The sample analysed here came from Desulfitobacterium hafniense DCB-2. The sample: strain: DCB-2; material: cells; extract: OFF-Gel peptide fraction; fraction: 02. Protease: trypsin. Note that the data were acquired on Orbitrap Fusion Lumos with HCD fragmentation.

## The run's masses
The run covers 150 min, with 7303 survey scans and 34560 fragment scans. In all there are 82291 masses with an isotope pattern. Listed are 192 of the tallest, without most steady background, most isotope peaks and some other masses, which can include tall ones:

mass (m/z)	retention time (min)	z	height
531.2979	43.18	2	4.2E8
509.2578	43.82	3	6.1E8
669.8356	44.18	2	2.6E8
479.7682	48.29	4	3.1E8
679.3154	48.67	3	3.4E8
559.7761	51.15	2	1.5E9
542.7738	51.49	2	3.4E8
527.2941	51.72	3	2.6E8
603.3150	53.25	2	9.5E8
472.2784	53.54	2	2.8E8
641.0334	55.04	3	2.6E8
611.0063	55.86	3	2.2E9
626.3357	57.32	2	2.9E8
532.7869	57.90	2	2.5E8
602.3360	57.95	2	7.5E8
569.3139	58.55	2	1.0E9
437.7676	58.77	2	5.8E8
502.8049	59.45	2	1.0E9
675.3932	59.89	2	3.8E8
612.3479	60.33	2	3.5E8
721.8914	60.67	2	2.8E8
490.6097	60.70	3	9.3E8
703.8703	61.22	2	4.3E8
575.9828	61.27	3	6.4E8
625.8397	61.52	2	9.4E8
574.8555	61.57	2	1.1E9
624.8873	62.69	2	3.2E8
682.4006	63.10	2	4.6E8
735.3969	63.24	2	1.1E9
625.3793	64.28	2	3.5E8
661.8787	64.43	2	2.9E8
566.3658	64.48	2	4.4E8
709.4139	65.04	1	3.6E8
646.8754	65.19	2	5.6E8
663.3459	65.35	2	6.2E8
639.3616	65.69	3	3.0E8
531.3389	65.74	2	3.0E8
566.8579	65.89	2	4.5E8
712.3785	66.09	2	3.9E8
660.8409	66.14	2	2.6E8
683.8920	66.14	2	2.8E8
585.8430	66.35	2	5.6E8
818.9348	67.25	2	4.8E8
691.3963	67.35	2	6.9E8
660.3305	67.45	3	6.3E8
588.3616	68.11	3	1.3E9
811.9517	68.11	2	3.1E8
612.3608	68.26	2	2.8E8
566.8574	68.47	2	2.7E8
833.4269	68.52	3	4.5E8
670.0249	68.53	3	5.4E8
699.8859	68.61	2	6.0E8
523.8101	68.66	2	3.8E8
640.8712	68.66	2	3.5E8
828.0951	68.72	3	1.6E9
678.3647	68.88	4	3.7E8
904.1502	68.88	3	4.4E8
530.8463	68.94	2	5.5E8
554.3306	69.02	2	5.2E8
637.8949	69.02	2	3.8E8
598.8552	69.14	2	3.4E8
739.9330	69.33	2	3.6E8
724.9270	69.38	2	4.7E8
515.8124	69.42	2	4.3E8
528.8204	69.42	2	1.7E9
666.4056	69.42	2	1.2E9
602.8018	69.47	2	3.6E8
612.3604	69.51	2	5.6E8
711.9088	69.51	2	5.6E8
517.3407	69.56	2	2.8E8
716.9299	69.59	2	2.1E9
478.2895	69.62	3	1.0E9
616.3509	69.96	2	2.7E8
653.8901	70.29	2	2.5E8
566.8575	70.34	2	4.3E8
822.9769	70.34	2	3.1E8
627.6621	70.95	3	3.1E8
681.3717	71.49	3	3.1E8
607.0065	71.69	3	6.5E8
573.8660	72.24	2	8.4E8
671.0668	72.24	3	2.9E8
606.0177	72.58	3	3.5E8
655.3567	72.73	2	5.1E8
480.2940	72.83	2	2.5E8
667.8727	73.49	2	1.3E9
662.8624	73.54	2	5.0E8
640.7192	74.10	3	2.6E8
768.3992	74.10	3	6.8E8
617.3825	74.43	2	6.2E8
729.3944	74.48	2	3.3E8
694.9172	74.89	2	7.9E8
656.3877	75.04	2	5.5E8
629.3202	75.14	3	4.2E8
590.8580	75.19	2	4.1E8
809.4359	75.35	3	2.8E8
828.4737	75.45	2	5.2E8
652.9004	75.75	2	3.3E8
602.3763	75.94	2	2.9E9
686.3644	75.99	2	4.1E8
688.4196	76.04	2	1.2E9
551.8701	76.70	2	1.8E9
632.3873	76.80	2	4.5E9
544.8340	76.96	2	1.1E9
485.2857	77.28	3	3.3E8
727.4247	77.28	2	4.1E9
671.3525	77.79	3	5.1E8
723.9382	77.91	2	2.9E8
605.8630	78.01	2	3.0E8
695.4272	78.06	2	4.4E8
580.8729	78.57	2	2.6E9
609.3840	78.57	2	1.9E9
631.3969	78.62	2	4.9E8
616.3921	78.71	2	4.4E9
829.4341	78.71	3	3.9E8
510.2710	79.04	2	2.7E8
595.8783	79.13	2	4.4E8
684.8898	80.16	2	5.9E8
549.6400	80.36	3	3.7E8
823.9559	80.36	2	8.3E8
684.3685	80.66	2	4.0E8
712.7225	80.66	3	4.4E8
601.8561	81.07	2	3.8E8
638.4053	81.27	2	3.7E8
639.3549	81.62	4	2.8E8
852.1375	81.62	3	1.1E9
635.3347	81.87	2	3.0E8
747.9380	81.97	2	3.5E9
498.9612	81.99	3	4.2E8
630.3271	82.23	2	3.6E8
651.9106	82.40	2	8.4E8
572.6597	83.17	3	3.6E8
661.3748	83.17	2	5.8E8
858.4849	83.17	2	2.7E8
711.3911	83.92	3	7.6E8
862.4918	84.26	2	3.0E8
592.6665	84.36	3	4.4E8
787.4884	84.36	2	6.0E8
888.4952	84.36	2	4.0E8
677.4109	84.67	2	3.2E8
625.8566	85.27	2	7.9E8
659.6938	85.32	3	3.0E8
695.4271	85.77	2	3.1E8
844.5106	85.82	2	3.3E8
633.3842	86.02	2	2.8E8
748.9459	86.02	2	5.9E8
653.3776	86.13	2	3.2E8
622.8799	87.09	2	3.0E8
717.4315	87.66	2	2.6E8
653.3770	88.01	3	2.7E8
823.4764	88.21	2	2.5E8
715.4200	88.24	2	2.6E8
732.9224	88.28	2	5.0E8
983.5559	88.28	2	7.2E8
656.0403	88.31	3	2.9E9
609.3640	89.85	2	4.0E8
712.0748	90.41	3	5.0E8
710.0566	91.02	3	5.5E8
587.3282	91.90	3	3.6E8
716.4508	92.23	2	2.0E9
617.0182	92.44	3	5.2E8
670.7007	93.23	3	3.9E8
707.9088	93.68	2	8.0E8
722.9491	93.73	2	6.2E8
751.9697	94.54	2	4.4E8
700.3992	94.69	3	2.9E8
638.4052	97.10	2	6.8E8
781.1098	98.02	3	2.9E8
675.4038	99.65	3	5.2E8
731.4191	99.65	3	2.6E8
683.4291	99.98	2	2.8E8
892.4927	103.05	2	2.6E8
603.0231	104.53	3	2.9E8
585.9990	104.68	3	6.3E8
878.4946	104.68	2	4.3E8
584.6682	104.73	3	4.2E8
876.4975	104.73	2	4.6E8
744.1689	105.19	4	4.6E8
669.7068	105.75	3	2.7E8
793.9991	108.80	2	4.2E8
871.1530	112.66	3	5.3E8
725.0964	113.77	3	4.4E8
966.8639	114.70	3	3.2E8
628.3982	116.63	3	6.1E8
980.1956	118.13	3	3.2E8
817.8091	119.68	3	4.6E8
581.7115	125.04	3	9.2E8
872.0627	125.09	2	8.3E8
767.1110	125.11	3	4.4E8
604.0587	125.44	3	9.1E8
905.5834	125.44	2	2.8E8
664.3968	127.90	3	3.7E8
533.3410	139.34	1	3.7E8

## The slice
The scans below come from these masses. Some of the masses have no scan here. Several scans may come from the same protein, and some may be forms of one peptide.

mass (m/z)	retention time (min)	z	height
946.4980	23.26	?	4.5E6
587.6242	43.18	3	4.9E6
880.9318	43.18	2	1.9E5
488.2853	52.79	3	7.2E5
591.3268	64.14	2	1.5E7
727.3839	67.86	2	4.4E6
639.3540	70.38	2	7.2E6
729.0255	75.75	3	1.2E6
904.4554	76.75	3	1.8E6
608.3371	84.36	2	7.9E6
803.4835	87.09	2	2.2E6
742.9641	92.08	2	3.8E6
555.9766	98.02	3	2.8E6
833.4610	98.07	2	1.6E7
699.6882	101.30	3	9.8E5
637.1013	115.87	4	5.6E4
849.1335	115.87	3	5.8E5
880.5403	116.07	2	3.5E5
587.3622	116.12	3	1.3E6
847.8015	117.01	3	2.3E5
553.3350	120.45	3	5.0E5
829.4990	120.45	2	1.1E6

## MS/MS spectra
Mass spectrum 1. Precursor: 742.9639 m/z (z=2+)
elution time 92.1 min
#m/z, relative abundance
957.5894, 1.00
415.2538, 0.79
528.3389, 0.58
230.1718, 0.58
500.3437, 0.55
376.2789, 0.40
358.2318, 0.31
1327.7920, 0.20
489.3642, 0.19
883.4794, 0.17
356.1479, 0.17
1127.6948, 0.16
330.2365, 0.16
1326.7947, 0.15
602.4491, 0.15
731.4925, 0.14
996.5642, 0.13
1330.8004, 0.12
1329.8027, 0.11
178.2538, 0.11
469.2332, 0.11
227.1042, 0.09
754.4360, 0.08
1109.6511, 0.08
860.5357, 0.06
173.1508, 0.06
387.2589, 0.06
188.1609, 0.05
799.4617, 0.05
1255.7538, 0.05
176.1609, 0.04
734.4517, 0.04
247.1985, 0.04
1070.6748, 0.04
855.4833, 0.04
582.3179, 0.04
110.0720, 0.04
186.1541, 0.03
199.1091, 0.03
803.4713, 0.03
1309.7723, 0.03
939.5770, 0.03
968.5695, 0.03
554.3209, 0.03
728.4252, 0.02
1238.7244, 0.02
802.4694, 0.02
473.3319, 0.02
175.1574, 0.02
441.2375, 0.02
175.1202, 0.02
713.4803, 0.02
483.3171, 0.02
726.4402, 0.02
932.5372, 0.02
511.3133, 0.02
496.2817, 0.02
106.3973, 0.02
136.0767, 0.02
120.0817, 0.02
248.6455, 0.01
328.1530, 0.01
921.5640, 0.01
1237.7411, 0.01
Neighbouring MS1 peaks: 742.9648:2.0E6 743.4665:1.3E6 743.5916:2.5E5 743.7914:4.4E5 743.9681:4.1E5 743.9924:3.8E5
Suggested sequence: [+229.1629]-QGIPEELLK[+229.1629] [firm]
From: Putative gluconeogenesis factor (Dhaf_4721, B8FXW5)
Annotation:
957.5894: y6
415.2538: b2
528.3389: b3
230.1718: whole tag
500.3437: a3
376.2789: y1
358.2318: b1
489.3642: y2
883.4794: b6
356.1479: PEE internal
1127.6948: y8
330.2365: a1
602.4491: y3
731.4925: y4
996.5642: b7
469.2332: IPEE internal
227.1042: PE internal
754.4360: b5
1109.6511: b8
860.5357: y5
387.2589: a2
734.4517: prec-17^2
1070.6748: y7
855.4833: a6
582.3179: PEELL internal
199.1091: PE-28 internal
939.5770: y6-18
968.5695: a7
713.4803: y4-18
726.4402: a5
511.3133: b3-17

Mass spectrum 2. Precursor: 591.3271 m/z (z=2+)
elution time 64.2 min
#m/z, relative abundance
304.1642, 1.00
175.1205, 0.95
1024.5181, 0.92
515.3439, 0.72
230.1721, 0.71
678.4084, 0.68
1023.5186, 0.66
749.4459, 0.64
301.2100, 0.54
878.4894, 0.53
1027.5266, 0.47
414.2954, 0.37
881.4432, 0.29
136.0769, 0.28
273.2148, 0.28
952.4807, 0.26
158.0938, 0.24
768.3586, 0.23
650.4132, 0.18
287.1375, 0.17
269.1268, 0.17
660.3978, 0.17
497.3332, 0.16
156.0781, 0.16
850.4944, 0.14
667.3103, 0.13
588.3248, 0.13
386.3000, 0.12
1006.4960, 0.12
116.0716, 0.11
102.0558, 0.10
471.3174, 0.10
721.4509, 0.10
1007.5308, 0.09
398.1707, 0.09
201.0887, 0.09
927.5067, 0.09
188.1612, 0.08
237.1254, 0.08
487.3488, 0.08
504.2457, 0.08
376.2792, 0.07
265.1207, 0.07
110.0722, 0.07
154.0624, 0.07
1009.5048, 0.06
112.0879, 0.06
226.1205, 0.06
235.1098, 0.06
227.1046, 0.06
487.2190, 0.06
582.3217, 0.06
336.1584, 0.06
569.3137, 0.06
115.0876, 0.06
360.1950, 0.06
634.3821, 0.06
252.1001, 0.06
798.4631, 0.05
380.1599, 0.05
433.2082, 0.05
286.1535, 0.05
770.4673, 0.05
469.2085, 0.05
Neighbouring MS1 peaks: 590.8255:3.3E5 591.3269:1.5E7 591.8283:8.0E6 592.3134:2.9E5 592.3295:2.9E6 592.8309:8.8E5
Suggested sequence: [+229.1629]-ALTYAEER [firm]
From: Precorrin-6y C5,15-methyltransferase (Decarboxylating), CbiE subunit (Dhaf_1296, B8G234)
Annotation:
304.1642: y2
175.1205: y1
515.3439: b3
230.1721: whole tag
678.4084: b4
749.4459: b5
301.2100: b1
878.4894: b6
414.2954: b2
881.4432: y7
136.0769: immonium Y
273.2148: a1
158.0938: y1-17
768.3586: y6
650.4132: a4
287.1375: y2-17
660.3978: b4-18
497.3332: b3-18
850.4944: a6
667.3103: y5
386.3000: a2
102.0558: immonium E
721.4509: a5
1007.5308: b7
201.0887: AE internal
237.1254: TY-28 internal
487.3488: a3
504.2457: y4
265.1207: TY internal
112.0879: immonium R-17
235.1098: YA internal
487.2190: y4-17
582.3217: prec-18^2
336.1584: TYA internal
433.2082: y3
286.1535: y2-18

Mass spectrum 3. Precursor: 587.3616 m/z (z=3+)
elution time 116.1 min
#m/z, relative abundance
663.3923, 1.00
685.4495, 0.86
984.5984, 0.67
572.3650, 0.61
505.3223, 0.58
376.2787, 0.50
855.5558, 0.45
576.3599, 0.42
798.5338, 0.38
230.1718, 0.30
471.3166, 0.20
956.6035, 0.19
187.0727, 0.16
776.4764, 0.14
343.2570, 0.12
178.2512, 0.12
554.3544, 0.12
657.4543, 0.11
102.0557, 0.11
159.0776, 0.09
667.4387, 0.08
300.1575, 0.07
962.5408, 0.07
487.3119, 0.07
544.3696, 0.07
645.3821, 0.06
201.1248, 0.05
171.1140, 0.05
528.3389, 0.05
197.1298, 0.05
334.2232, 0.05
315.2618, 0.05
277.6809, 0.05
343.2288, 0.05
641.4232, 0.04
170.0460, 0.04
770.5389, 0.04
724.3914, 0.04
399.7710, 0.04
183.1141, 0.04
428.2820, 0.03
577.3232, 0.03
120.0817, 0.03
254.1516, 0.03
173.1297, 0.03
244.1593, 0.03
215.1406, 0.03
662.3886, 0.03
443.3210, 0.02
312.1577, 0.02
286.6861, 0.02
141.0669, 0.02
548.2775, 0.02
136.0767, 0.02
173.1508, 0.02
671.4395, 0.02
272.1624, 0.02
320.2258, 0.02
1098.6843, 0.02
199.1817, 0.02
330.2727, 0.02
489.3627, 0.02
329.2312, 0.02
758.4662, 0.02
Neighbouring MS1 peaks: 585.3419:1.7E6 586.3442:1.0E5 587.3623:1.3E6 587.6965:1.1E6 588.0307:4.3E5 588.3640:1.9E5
Suggested sequence: [+229.1629]-LQTLLGEISAEK[+229.1629] [firm]
From: DNA-3-methyladenine glycosylase II (Dhaf_3244, B8G1L0)
Annotation:
663.3923: y4
685.4495: b4
984.5984: b7
572.3650: b3
505.3223: y2
376.2787: y1
855.5558: b6
576.3599: y3
798.5338: b5
230.1718: whole tag
471.3166: b2
956.6035: a7
187.0727: GE internal
776.4764: y5
343.2570: b1
554.3544: b3-18
657.4543: a4
102.0557: immonium E
159.0776: SA internal
667.4387: b4-18
300.1575: LGE internal
962.5408: y7
487.3119: y2-18
544.3696: a3
645.3821: y10^2
201.1248: IS internal
171.1140: LG internal
197.1298: TL-18 internal
315.2618: a1
770.5389: a5
183.1141: IS-18 internal
254.1516: ISA-18 internal
173.1297: IS-28 internal
244.1593: y2-18^2
215.1406: TL internal
443.3210: a2
141.0669: SA-18 internal
272.1624: ISA internal
758.4662: y5-18

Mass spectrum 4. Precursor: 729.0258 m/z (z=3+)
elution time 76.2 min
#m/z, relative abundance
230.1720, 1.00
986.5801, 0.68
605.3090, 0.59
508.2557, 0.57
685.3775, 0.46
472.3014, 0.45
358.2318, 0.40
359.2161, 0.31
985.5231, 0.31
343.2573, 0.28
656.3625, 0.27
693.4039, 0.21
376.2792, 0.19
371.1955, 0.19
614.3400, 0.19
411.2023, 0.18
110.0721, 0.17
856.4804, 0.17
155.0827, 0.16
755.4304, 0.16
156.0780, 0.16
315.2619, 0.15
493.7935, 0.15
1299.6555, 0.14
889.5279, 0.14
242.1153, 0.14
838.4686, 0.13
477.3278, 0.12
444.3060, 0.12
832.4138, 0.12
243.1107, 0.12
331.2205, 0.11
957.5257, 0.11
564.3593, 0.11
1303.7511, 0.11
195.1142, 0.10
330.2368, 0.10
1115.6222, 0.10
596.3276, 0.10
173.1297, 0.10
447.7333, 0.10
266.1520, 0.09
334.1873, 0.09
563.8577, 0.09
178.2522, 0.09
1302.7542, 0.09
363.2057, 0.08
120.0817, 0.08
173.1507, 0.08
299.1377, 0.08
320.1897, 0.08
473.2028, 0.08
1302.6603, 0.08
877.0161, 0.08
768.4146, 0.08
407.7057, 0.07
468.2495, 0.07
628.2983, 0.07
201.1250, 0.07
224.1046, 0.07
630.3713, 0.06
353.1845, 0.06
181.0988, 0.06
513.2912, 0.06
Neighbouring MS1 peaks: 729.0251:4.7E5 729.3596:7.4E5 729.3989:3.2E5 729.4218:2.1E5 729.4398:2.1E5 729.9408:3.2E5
Suggested sequence: [+229.1629]-EPGTAM[+15.9949]GSATVEGFPPPASH [firm]
From: Prokaryotic membrane lipoprotein lipid attachment site profile (Dhaf_1288, B8G226)
Annotation:
230.1720: whole tag
605.3090: y6
508.2557: y5
685.3775: b5
359.2161: b1
614.3400: b4
411.2023: y4
110.0721: immonium H
156.0780: y1
832.4138: b6
243.1107: y2
331.2205: a1
596.3276: b4-18
266.1520: PPA internal
363.2057: PPPA internal
120.0817: immonium F
768.4146: b6-64
353.1845: PPAS internal
513.2912: b3

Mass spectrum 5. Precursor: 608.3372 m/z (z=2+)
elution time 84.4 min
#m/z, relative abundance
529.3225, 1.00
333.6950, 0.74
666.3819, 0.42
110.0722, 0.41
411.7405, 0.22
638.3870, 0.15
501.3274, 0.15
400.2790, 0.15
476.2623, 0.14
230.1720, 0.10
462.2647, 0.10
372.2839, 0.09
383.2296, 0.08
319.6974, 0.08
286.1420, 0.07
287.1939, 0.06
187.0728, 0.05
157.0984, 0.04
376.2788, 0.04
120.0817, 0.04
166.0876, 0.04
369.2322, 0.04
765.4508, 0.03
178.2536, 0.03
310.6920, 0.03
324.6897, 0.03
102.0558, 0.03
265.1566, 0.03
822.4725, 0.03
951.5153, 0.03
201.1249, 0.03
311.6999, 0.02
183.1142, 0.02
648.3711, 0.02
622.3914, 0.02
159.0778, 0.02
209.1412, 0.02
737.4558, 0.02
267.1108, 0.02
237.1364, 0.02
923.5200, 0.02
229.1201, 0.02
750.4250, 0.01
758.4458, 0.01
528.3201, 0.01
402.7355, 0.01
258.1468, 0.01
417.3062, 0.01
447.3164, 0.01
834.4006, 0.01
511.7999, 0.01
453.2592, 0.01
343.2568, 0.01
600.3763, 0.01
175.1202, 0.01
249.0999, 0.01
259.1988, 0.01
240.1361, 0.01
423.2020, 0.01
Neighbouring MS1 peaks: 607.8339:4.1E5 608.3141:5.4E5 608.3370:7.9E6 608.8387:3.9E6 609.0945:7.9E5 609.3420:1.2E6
Suggested sequence: [+229.1629]-GIEHVGEVF [firm]
From: Putative gluconeogenesis factor (Dhaf_4721, B8FXW5)
Annotation:
529.3225: b3
333.6950: b4^2
666.3819: b4
110.0722: immonium H
411.7405: b6^2
638.3870: a4
501.3274: a3
400.2790: b2
476.2623: b7^2
230.1720: whole tag
372.2839: a2
383.2296: b5^2
286.1420: VGE internal
287.1939: b1
187.0728: GE internal
157.0984: VG internal
120.0817: immonium F
166.0876: y1
765.4508: b5
324.6897: b4-18^2
102.0558: immonium E
265.1566: y2
822.4725: b6
951.5153: b7
201.1249: EV-28 internal
648.3711: b4-18
159.0778: GE-28 internal
209.1412: HV-28 internal
737.4558: a5
267.1108: EH internal
237.1364: HV internal
923.5200: a7
229.1201: EV internal
402.7355: b6-18^2
249.0999: EH-18 internal
259.1988: a1
423.2020: EHVG internal

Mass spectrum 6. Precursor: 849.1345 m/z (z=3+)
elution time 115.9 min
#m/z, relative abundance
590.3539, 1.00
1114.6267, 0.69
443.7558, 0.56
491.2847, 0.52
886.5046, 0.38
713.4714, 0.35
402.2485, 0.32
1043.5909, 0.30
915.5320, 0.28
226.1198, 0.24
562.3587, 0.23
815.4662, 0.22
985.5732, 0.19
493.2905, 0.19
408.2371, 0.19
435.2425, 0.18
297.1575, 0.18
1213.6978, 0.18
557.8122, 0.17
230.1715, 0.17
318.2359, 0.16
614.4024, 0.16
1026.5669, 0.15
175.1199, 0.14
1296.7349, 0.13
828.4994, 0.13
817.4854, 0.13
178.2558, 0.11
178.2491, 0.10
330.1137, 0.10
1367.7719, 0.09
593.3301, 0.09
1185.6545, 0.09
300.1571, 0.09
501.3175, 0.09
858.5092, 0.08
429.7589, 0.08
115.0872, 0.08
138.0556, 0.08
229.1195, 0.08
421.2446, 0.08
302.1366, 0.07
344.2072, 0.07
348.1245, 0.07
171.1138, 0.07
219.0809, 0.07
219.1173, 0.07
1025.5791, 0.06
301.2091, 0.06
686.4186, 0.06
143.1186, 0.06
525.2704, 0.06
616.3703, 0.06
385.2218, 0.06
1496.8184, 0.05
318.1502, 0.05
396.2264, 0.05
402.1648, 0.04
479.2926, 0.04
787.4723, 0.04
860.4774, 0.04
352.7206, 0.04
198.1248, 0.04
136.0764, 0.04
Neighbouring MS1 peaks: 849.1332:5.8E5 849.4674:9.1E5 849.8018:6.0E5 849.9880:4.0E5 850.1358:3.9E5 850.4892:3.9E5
Suggested sequence: [+229.1629]-AW[+3.9949]VPQAVEAM[+15.9949]VAQSDVLVGGIR [good]
From: Precorrin-6y C5,15-methyltransferase (Decarboxylating), CbiE subunit (Dhaf_1296, B8G234)
Annotation:
590.3539: b3
1114.6267: b8
491.2847: b2
886.5046: b6
713.4714: y7
402.2485: y4
1043.5909: y10
915.5320: y9
226.1198: PQ internal
562.3587: a3
815.4662: b5
985.5732: b7
297.1575: PQA internal
1213.6978: y12
557.8122: y11^2
230.1715: whole tag
614.4024: y6
1026.5669: y10-17
175.1199: y1
1296.7349: y13-64
828.4994: y8
330.1137: EAM[+15.9949]-18 internal
1367.7719: y14-64
1185.6545: b9
300.1571: AVE internal
501.3175: y5
858.5092: a6
229.1195: VE internal
302.1366: SDV internal
348.1245: EAM[+15.9949] internal
171.1138: AV internal
219.0809: AM[+15.9949] internal
1025.5791: y10-18
301.2091: b1
143.1186: AV-28 internal
525.2704: PQAVE internal
385.2218: y4-17
1496.8184: y15-64
318.1502: AM[+15.9949]V internal
396.2264: VPQA internal
402.1648: AQSD internal
787.4723: a5
198.1248: PQ-28 internal

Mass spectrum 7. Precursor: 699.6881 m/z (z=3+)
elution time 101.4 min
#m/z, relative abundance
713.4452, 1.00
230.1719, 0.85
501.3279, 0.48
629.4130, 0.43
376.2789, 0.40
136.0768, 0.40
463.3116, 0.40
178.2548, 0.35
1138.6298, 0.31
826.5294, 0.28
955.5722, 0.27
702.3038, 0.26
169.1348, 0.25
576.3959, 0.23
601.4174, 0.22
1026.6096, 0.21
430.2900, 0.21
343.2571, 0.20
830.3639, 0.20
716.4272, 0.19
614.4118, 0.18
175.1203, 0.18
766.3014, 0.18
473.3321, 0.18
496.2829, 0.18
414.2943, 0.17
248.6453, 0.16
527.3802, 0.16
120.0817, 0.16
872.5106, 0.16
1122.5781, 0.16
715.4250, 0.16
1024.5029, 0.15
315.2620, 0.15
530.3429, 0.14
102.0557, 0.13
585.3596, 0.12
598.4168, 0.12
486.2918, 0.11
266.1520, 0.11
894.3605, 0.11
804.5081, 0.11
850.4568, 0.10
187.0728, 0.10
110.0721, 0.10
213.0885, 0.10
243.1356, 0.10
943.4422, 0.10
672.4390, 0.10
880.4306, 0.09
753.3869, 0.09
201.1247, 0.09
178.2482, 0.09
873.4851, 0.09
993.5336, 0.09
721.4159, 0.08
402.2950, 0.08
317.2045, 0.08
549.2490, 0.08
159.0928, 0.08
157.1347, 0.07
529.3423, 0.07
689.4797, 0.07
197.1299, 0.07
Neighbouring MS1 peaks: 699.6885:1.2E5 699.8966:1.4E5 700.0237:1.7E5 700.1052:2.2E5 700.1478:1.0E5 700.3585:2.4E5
Suggested sequence: [+229.1629]-IALADLEAIQGC[+57.0215]GM[+15.9949]SM[+15.9949]R [firm]
From: DNA-3-methyladenine glycosylase II (Dhaf_3244, B8G1L0)
Annotation:
713.4452: b5
230.1719: whole tag
826.5294: b6
955.5722: b7
1026.6096: b8
343.2571: b1
175.1203: y1
766.3014: y7-64
414.2943: b2
527.3802: b3
315.2620: a1
102.0557: immonium E
598.4168: b4
894.3605: y8-64
549.2490: y5-64

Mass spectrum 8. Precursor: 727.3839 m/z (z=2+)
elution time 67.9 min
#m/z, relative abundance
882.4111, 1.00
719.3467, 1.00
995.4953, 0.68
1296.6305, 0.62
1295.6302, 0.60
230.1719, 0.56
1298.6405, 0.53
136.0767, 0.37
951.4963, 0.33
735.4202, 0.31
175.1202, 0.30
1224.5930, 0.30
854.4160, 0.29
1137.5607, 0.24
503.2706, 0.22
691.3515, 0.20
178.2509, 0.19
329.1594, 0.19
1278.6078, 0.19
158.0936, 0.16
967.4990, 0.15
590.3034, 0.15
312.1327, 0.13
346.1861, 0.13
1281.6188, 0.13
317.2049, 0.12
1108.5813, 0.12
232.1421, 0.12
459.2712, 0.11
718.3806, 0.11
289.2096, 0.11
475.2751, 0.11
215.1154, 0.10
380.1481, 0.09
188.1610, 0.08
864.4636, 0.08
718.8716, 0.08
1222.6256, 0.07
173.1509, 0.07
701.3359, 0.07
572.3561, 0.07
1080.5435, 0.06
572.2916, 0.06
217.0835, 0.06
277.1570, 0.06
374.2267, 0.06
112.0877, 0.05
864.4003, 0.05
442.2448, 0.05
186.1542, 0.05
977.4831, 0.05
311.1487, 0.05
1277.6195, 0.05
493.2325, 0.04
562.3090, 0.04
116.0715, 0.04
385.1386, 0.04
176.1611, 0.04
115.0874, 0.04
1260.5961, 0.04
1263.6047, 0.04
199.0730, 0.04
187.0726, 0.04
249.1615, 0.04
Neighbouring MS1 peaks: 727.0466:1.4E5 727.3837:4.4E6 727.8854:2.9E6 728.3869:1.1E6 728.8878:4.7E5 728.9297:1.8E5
Suggested sequence: [+229.1629]-SGESEYLINGR [firm]
From: Uncharacterized protein (Dhaf_3277, B8G2E5)
Annotation:
882.4111: b6
719.3467: b5
995.4953: b7
230.1719: whole tag
136.0767: immonium Y
951.4963: y8
735.4202: y6
175.1202: y1
854.4160: a6
1137.5607: y10
503.2706: b3
691.3515: a5
329.1594: y3-17
158.0936: y1-17
967.4990: a7
590.3034: b4
346.1861: y3
317.2049: b1
1108.5813: b8
232.1421: y2
459.2712: y4
718.3806: prec-18^2
289.2096: a1
475.2751: a3
215.1154: y2-17
380.1481: SEY internal
864.4636: y7
718.8716: prec-17^2
1222.6256: b9
701.3359: b5-18
572.3561: y5
1080.5435: y9
572.2916: b4-18
217.0835: ES internal
277.1570: YL internal
374.2267: b2
112.0877: immonium R-17
864.4003: b6-18
442.2448: y4-17
977.4831: b7-18
493.2325: SEYL internal
562.3090: a4
199.0730: ES-18 internal
187.0726: GE internal
249.1615: YL-28 internal

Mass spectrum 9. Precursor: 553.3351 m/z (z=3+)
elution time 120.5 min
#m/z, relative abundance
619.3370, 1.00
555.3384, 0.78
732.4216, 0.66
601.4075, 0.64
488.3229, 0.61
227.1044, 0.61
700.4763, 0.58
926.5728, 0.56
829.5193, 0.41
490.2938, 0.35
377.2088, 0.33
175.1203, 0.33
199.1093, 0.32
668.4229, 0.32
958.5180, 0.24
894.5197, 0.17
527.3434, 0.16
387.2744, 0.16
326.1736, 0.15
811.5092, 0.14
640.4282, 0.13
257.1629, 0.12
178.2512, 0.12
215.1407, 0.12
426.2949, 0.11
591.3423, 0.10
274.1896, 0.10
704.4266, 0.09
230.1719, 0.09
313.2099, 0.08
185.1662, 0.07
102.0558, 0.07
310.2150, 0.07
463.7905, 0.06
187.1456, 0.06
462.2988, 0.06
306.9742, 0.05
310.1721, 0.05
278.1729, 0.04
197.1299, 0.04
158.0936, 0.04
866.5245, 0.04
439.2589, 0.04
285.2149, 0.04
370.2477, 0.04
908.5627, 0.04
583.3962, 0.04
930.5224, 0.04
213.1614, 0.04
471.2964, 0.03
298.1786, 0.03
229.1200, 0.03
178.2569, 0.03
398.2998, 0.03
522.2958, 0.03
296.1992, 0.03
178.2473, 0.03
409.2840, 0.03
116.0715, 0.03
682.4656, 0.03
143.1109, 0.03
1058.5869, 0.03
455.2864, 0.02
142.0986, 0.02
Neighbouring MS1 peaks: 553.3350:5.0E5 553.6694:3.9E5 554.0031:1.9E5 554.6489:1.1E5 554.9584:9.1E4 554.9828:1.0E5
Suggested sequence: [+229.1629]-M[+15.9949]LELPEVLTLVR [firm]
From: Formamidopyrimidine-DNA glycosylase (Dhaf_0761, B8FW39)
Annotation:
619.3370: b3
555.3384: b3-64
732.4216: b4
601.4075: y5
488.3229: y4
227.1044: PE internal
700.4763: y6
926.5728: y8
829.5193: y7
490.2938: b2
377.2088: b1
175.1203: y1
199.1093: PE-28 internal
668.4229: b4-64
958.5180: b6
894.5197: b6-64
387.2744: y3
326.1736: PEV internal
811.5092: y7-18
257.1629: y2-17
215.1407: LT internal
426.2949: b2-64
591.3423: a3
274.1896: y2
704.4266: a4
230.1719: whole tag
185.1662: VL-28 internal
102.0558: immonium E
463.7905: y8^2
187.1456: LT-28 internal
462.2988: a2
197.1299: LT-18 internal
158.0936: y1-17
439.2589: LPEV internal
370.2477: y3-17
908.5627: y8-18
583.3962: y5-18
930.5224: a6
213.1614: VL internal
471.2964: y4-17
229.1200: EV internal
682.4656: y6-18

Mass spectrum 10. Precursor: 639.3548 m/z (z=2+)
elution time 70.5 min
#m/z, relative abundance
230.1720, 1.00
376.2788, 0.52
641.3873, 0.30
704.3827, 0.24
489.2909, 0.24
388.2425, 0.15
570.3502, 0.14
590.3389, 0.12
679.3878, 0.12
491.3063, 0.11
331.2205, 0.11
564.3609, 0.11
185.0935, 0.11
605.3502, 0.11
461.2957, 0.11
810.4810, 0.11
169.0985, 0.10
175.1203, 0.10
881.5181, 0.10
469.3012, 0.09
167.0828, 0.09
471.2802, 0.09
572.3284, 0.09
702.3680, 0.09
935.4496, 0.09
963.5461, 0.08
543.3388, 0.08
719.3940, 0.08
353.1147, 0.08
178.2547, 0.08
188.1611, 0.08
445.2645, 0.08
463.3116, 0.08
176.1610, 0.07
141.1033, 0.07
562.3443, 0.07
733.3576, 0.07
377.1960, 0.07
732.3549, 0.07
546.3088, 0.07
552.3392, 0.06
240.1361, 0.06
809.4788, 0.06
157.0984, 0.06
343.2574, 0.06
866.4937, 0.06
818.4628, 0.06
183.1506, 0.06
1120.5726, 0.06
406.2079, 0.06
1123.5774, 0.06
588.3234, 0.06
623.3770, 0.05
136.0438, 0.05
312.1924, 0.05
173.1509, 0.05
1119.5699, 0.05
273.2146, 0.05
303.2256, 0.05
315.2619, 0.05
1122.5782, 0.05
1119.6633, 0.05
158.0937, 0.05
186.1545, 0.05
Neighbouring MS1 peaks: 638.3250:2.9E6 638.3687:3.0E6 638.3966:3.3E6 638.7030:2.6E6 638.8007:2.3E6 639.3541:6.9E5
Suggested sequence: [+229.1629]-LAELSESGSR [good]
From: Uncharacterized protein (Dhaf_3277, B8G2E5)
Annotation:
230.1720: whole tag
175.1203: y1
935.4496: y9
543.3388: b3
343.2574: b1
406.2079: y4
315.2619: a1
158.0937: y1-17

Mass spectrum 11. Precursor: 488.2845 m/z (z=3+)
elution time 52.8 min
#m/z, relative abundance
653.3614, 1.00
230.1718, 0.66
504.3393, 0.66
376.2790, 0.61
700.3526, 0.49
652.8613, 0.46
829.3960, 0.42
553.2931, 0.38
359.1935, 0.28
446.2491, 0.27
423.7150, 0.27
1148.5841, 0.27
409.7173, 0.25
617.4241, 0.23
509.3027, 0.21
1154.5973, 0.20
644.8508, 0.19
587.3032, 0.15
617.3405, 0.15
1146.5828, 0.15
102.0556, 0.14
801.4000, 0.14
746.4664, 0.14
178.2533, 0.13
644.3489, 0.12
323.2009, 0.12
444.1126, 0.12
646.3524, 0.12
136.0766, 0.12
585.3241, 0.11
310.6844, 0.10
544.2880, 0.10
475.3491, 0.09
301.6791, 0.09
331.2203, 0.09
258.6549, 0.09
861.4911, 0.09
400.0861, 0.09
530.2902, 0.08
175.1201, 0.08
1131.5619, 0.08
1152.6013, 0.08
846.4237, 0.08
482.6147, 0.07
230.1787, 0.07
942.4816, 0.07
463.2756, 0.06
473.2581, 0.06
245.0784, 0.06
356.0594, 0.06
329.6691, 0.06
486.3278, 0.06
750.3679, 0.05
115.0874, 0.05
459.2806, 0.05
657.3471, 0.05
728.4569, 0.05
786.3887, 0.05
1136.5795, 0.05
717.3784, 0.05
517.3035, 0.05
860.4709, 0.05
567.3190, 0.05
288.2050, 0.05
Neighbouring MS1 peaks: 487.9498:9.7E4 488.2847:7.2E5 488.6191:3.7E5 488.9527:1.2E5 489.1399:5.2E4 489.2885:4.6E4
Suggested sequence: unassigned

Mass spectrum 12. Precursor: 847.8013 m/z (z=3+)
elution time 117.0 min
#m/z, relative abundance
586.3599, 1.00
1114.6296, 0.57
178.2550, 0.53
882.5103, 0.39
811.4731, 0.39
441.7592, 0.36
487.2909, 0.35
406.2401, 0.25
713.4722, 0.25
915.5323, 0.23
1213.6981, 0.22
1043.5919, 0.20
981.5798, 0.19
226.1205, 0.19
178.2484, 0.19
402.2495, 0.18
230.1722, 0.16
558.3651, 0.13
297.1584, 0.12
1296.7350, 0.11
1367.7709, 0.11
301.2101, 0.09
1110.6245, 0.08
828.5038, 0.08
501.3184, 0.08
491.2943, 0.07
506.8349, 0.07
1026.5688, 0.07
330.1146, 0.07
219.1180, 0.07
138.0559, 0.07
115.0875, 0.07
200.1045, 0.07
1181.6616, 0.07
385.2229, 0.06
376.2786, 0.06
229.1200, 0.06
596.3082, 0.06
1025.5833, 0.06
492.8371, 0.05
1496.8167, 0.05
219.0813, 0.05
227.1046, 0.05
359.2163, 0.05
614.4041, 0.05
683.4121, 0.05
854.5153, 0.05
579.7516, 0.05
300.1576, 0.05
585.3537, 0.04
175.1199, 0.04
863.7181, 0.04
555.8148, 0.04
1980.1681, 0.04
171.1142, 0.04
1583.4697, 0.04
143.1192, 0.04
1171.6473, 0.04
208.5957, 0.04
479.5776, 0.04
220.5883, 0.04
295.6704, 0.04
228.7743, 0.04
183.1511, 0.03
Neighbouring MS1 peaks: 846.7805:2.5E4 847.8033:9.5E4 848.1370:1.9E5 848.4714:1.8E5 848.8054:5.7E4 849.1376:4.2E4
Compared with scan 6, the neutral mass is about 4.00 Da lighter. Recurring here: that scan's y4, y5, y6, y7, y8, y9, y10 and y12. Moved by the same mass: that scan's b2 to 487.2909, b3 to 586.3599, b5 to 811.4731, b6 to 882.5103, b7 to 981.5798.
Suggested sequence: [+229.1629]-AWVPQAVEAM[+15.9949]VAQSDVLVGGIR [firm]
From: Precorrin-6y C5,15-methyltransferase (Decarboxylating), CbiE subunit (Dhaf_1296, B8G234)
Annotation:
586.3599: b3
1114.6296: y11
882.5103: b6
811.4731: b5
487.2909: b2
406.2401: y8-17^2
713.4722: y7
915.5323: y9
1213.6981: y12
1043.5919: y10
981.5798: b7
226.1205: PQ internal
402.2495: y4
230.1722: whole tag
558.3651: a3
297.1584: PQA internal
1296.7350: y13-64
1367.7709: y14-64
301.2101: b1
1110.6245: b8
828.5038: y8
501.3184: y5
1026.5688: y10-17
200.1045: QA internal
1181.6616: b9
385.2229: y4-17
229.1200: VE internal
596.3082: PQAVEA internal
1025.5833: y10-18
1496.8167: y15-64
219.0813: AM[+15.9949] internal
614.4041: y6
683.4121: b4
854.5153: a6
300.1576: AVE internal
175.1199: y1
171.1142: AV internal
143.1192: AV-28 internal

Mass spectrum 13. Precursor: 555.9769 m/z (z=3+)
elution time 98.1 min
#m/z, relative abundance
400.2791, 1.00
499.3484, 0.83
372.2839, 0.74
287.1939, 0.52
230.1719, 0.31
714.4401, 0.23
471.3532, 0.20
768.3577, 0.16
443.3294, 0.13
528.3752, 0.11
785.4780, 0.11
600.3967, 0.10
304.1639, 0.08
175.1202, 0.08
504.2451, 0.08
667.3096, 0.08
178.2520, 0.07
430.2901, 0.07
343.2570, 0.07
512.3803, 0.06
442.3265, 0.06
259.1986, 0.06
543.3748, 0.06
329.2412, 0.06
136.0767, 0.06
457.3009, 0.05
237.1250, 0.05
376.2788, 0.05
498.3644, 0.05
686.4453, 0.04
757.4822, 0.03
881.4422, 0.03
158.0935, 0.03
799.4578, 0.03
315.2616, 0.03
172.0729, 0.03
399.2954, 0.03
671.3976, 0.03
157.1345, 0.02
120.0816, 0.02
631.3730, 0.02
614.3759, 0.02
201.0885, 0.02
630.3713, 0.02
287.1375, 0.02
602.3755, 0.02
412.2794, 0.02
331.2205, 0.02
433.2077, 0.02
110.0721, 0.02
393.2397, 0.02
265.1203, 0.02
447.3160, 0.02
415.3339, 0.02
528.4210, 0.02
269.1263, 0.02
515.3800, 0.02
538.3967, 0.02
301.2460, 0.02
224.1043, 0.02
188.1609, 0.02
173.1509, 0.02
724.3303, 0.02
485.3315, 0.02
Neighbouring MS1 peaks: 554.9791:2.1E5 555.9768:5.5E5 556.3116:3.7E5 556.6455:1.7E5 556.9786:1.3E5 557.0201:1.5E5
Compared with scan 2, this peptide measures about 484.27 Da heavier. Shared peaks include that scan's y1, y2, y3, y4, y5, y6 and y7. Moved by the same mass: scan 2's b1 to 785.4780 (b6 here).
Suggested sequence: [+229.1629]-ISLGNALTYAEER [firm]
From: Precorrin-6y C5,15-methyltransferase (Decarboxylating), CbiE subunit (Dhaf_1296, B8G234)
Annotation:
230.1719: whole tag
714.4401: b5
768.3577: y6
785.4780: b6
600.3967: b4
304.1639: y2
175.1202: y1
504.2451: y4
667.3096: y5
430.2901: b2
343.2570: b1
543.3748: b3
136.0767: immonium Y
686.4453: a5
757.4822: a6
881.4422: y7
158.0935: y1-17
315.2616: a1
287.1375: y2-17
412.2794: b2-18
433.2077: y3
515.3800: a3

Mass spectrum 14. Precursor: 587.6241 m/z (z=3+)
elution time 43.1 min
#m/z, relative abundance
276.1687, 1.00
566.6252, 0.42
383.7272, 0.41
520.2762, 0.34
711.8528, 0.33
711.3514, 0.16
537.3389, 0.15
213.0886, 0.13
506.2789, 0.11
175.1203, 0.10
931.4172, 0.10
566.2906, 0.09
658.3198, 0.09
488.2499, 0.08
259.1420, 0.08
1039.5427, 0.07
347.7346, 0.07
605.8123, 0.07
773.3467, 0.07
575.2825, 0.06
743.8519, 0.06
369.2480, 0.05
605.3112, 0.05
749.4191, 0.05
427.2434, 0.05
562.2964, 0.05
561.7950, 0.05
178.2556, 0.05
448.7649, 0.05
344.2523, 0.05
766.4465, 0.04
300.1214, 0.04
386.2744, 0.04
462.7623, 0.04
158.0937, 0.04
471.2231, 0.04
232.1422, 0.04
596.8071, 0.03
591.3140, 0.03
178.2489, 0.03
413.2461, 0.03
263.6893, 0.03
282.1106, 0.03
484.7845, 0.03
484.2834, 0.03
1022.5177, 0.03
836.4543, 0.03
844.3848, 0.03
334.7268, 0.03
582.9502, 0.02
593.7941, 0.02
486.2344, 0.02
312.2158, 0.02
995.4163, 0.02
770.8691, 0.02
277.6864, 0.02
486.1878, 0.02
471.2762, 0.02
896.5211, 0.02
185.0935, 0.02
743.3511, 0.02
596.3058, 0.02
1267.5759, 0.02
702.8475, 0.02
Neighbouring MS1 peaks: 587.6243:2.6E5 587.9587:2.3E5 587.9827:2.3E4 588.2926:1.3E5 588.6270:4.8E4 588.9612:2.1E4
Suggested sequence: [+229.1629]-RPAPDSADM[+15.9949]SPDTR [firm]
From: Uncharacterized protein (Dhaf_3277, B8G2E5)
Annotation:
276.1687: y2
383.7272: b5^2
520.2762: b8^2
537.3389: b3-17
213.0886: PD internal
175.1203: y1
931.4172: y9-64
566.2906: prec-64^3
658.3198: y6-64
488.2499: y4
259.1420: y2-17
1039.5427: b8
773.3467: y7-64
575.2825: y5
749.4191: b5-17
427.2434: b6^2
766.4465: b5
300.1214: PDS internal
386.2744: b1
462.7623: b7^2
158.0937: y1-17
471.2231: y4-17
282.1106: PDS-18 internal
1022.5177: b8-17
836.4543: b6-17
844.3848: y8-64
593.7941: b9^2
995.4163: y9
277.6864: b3^2
486.1878: PDSAD internal
185.0935: SP internal
743.3511: b12^2

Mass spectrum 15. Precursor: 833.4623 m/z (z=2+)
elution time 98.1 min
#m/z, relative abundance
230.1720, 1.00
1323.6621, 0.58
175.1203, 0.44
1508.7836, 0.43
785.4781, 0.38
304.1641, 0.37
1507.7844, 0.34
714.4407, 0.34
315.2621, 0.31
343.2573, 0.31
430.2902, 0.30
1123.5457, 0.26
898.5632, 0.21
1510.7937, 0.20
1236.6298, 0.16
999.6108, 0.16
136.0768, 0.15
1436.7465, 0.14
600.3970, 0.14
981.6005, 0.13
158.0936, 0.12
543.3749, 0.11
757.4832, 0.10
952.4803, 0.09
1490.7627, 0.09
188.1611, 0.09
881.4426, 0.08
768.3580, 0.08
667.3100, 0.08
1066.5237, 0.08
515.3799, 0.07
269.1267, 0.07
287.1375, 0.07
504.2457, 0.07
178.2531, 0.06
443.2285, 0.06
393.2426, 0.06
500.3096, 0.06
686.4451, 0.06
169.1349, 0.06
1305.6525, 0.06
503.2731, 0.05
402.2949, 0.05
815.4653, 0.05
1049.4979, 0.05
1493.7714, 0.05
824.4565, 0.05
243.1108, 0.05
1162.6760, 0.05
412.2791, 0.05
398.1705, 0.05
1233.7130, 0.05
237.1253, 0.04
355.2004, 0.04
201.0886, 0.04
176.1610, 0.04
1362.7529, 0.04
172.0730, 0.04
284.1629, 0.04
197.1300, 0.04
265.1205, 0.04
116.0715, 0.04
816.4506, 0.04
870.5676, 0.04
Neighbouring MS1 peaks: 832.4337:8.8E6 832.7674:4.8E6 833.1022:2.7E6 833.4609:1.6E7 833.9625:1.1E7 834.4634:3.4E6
Same neutral mass as scan 13, at another charge and at about the same time. Shared peaks include that scan's b5, b6, y1, y2, y4, y5, y6 and y7.
Suggested sequence: [+229.1629]-ISLGNALTYAEER [firm]
From: Precorrin-6y C5,15-methyltransferase (Decarboxylating), CbiE subunit (Dhaf_1296, B8G234)
Annotation:
230.1720: whole tag
1323.6621: y12
175.1203: y1
785.4781: b6
304.1641: y2
714.4407: b5
315.2621: a1
343.2573: b1
430.2902: b2
1123.5457: y10
898.5632: b7
1236.6298: y11
999.6108: b8
136.0768: immonium Y
600.3970: b4
981.6005: b8-18
158.0936: y1-17
543.3749: b3
757.4832: a6
952.4803: y8
881.4426: y7
768.3580: y6
667.3100: y5
1066.5237: y9
515.3799: a3
287.1375: y2-17
504.2457: y4
686.4451: a5
1305.6525: y12-18
402.2949: a2
1049.4979: y9-17
824.4565: prec-18^2
243.1108: GNA internal
1162.6760: b9
412.2791: b2-18
1233.7130: b10
237.1253: TY-28 internal
201.0886: AE internal
1362.7529: b11
172.0730: GN internal
265.1205: TY internal
870.5676: a7

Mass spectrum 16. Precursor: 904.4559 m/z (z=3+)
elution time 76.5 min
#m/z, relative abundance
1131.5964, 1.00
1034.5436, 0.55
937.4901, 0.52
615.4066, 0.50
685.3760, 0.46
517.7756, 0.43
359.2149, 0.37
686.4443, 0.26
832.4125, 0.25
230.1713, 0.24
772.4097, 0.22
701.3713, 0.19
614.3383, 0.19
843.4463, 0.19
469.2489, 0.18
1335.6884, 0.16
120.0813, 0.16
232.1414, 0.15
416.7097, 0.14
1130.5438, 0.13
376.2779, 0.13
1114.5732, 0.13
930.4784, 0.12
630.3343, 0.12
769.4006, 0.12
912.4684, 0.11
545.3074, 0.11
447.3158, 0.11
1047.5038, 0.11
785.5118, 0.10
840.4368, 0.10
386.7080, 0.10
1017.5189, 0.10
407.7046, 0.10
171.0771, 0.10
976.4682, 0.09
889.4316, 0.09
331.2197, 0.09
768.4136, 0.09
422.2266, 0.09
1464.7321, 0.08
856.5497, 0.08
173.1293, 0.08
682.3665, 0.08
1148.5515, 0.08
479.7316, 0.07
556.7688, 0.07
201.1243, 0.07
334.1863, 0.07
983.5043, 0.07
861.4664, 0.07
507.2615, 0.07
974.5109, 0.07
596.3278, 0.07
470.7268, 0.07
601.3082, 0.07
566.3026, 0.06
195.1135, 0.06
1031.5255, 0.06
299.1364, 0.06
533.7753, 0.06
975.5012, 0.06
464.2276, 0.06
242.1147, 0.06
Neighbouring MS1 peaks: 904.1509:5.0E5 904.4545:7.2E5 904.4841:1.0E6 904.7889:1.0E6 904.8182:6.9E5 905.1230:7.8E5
Against scan 4, the neutral mass is about 526.29 Da heavier. The peaks in common include that scan's b1, b4, b5 and b6. Shifted by that mass: scan 4's y1 to 682.3665 (y6 here), y2 to 769.4006 (y7 here), y4 to 937.4901 (y9 here), y5 to 1034.5436 (y10 here), y6 to 1131.5964 (y11 here).
Suggested sequence: [+229.1629]-EPGTAM[+15.9949]GSATVEGFPPPASHAIEGR [firm]
From: Prokaryotic membrane lipoprotein lipid attachment site profile (Dhaf_1288, B8G226)
Annotation:
1131.5964: y11
1034.5436: y10
937.4901: y9
685.3760: b5
517.7756: y10^2
359.2149: b1
832.4125: b6
230.1713: whole tag
614.3383: b4
469.2489: y9^2
1335.6884: y13
120.0813: immonium F
232.1414: y2
1130.5438: b10-18
1114.5732: y11-17
769.4006: y7
912.4684: b8-64
545.3074: y5
1047.5038: b9
840.4368: y8
1017.5189: y10-17
976.4682: b8
889.4316: b7
331.2197: a1
768.4136: b6-64
1464.7321: y14
173.1293: TV-28 internal
682.3665: y6
1148.5515: b10
201.1243: TV internal
983.5043: b9-64
596.3278: b4-18
566.3026: y11^2
195.1135: PP internal
464.2276: PASHA internal

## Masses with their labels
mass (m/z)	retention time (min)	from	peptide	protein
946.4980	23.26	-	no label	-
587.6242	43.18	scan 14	[+229.1629]-RPAPDSADM[+15.9949]SPDTR	Uncharacterized protein (B8G2E5)
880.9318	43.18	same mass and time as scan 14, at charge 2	[+229.1629]-RPAPDSADM[+15.9949]SPDTR	Uncharacterized protein (B8G2E5)
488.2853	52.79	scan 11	no label	-
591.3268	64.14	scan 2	[+229.1629]-ALTYAEER	Precorrin-6y C5,15-methyltransferase (Decarboxylating), CbiE subunit (B8G234)
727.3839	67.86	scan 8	[+229.1629]-SGESEYLINGR	Uncharacterized protein (B8G2E5)
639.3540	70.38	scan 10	[+229.1629]-LAELSESGSR	Uncharacterized protein (B8G2E5)
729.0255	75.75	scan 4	[+229.1629]-EPGTAM[+15.9949]GSATVEGFPPPASH	Prokaryotic membrane lipoprotein lipid attachment site profile (B8G226)
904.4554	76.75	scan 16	[+229.1629]-EPGTAM[+15.9949]GSATVEGFPPPASHAIEGR	Prokaryotic membrane lipoprotein lipid attachment site profile (B8G226)
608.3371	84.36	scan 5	[+229.1629]-GIEHVGEVF	Putative gluconeogenesis factor (B8FXW5)
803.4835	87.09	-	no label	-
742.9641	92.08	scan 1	[+229.1629]-QGIPEELLK[+229.1629]	Putative gluconeogenesis factor (B8FXW5)
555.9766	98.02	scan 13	[+229.1629]-ISLGNALTYAEER	Precorrin-6y C5,15-methyltransferase (Decarboxylating), CbiE subunit (B8G234)
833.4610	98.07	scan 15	[+229.1629]-ISLGNALTYAEER	Precorrin-6y C5,15-methyltransferase (Decarboxylating), CbiE subunit (B8G234)
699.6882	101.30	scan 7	[+229.1629]-IALADLEAIQGC[+57.0215]GM[+15.9949]SM[+15.9949]R	DNA-3-methyladenine glycosylase II (B8G1L0)
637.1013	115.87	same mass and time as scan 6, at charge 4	[+229.1629]-AW[+3.9949]VPQAVEAM[+15.9949]VAQSDVLVGGIR	Precorrin-6y C5,15-methyltransferase (Decarboxylating), CbiE subunit (B8G234)
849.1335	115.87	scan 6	[+229.1629]-AW[+3.9949]VPQAVEAM[+15.9949]VAQSDVLVGGIR	Precorrin-6y C5,15-methyltransferase (Decarboxylating), CbiE subunit (B8G234)
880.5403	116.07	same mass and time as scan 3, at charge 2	[+229.1629]-LQTLLGEISAEK[+229.1629]	DNA-3-methyladenine glycosylase II (B8G1L0)
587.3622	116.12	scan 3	[+229.1629]-LQTLLGEISAEK[+229.1629]	DNA-3-methyladenine glycosylase II (B8G1L0)
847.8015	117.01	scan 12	[+229.1629]-AWVPQAVEAM[+15.9949]VAQSDVLVGGIR	Precorrin-6y C5,15-methyltransferase (Decarboxylating), CbiE subunit (B8G234)
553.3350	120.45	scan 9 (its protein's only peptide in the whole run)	[+229.1629]-M[+15.9949]LELPEVLTLVR	Formamidopyrimidine-DNA glycosylase (B8FW39) (rests on one peptide)
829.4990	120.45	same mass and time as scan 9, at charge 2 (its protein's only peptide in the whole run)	[+229.1629]-M[+15.9949]LELPEVLTLVR	Formamidopyrimidine-DNA glycosylase (B8FW39) (rests on one peptide)

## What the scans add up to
- Scans 1 and 5: 2 peptides of Putative gluconeogenesis factor (Dhaf_4721, B8FXW5). These scans cover residues 226-234 and 372-380 of its 457 residues.
- Scans 2, 6, 12, 13 and 15: 3 peptides of Precorrin-6y C5,15-methyltransferase (Decarboxylating), CbiE subunit (Dhaf_1296, B8G234). These scans cover residues 61-82 and 214-226 of its 455 residues.
- Scans 3 and 7: 2 peptides of DNA-3-methyladenine glycosylase II (Dhaf_3244, B8G1L0). These scans cover residues 64-92 of its 198 residues.
- Scans 4 and 16: 2 peptides of Prokaryotic membrane lipoprotein lipid attachment site profile (Dhaf_1288, B8G226). These scans cover residues 47-71 of its 101 residues.
- Scans 8, 10 and 14: 3 peptides of Uncharacterized protein (Dhaf_3277, B8G2E5). These scans cover residues 25-34, 344-354 and 419-432 of its 437 residues.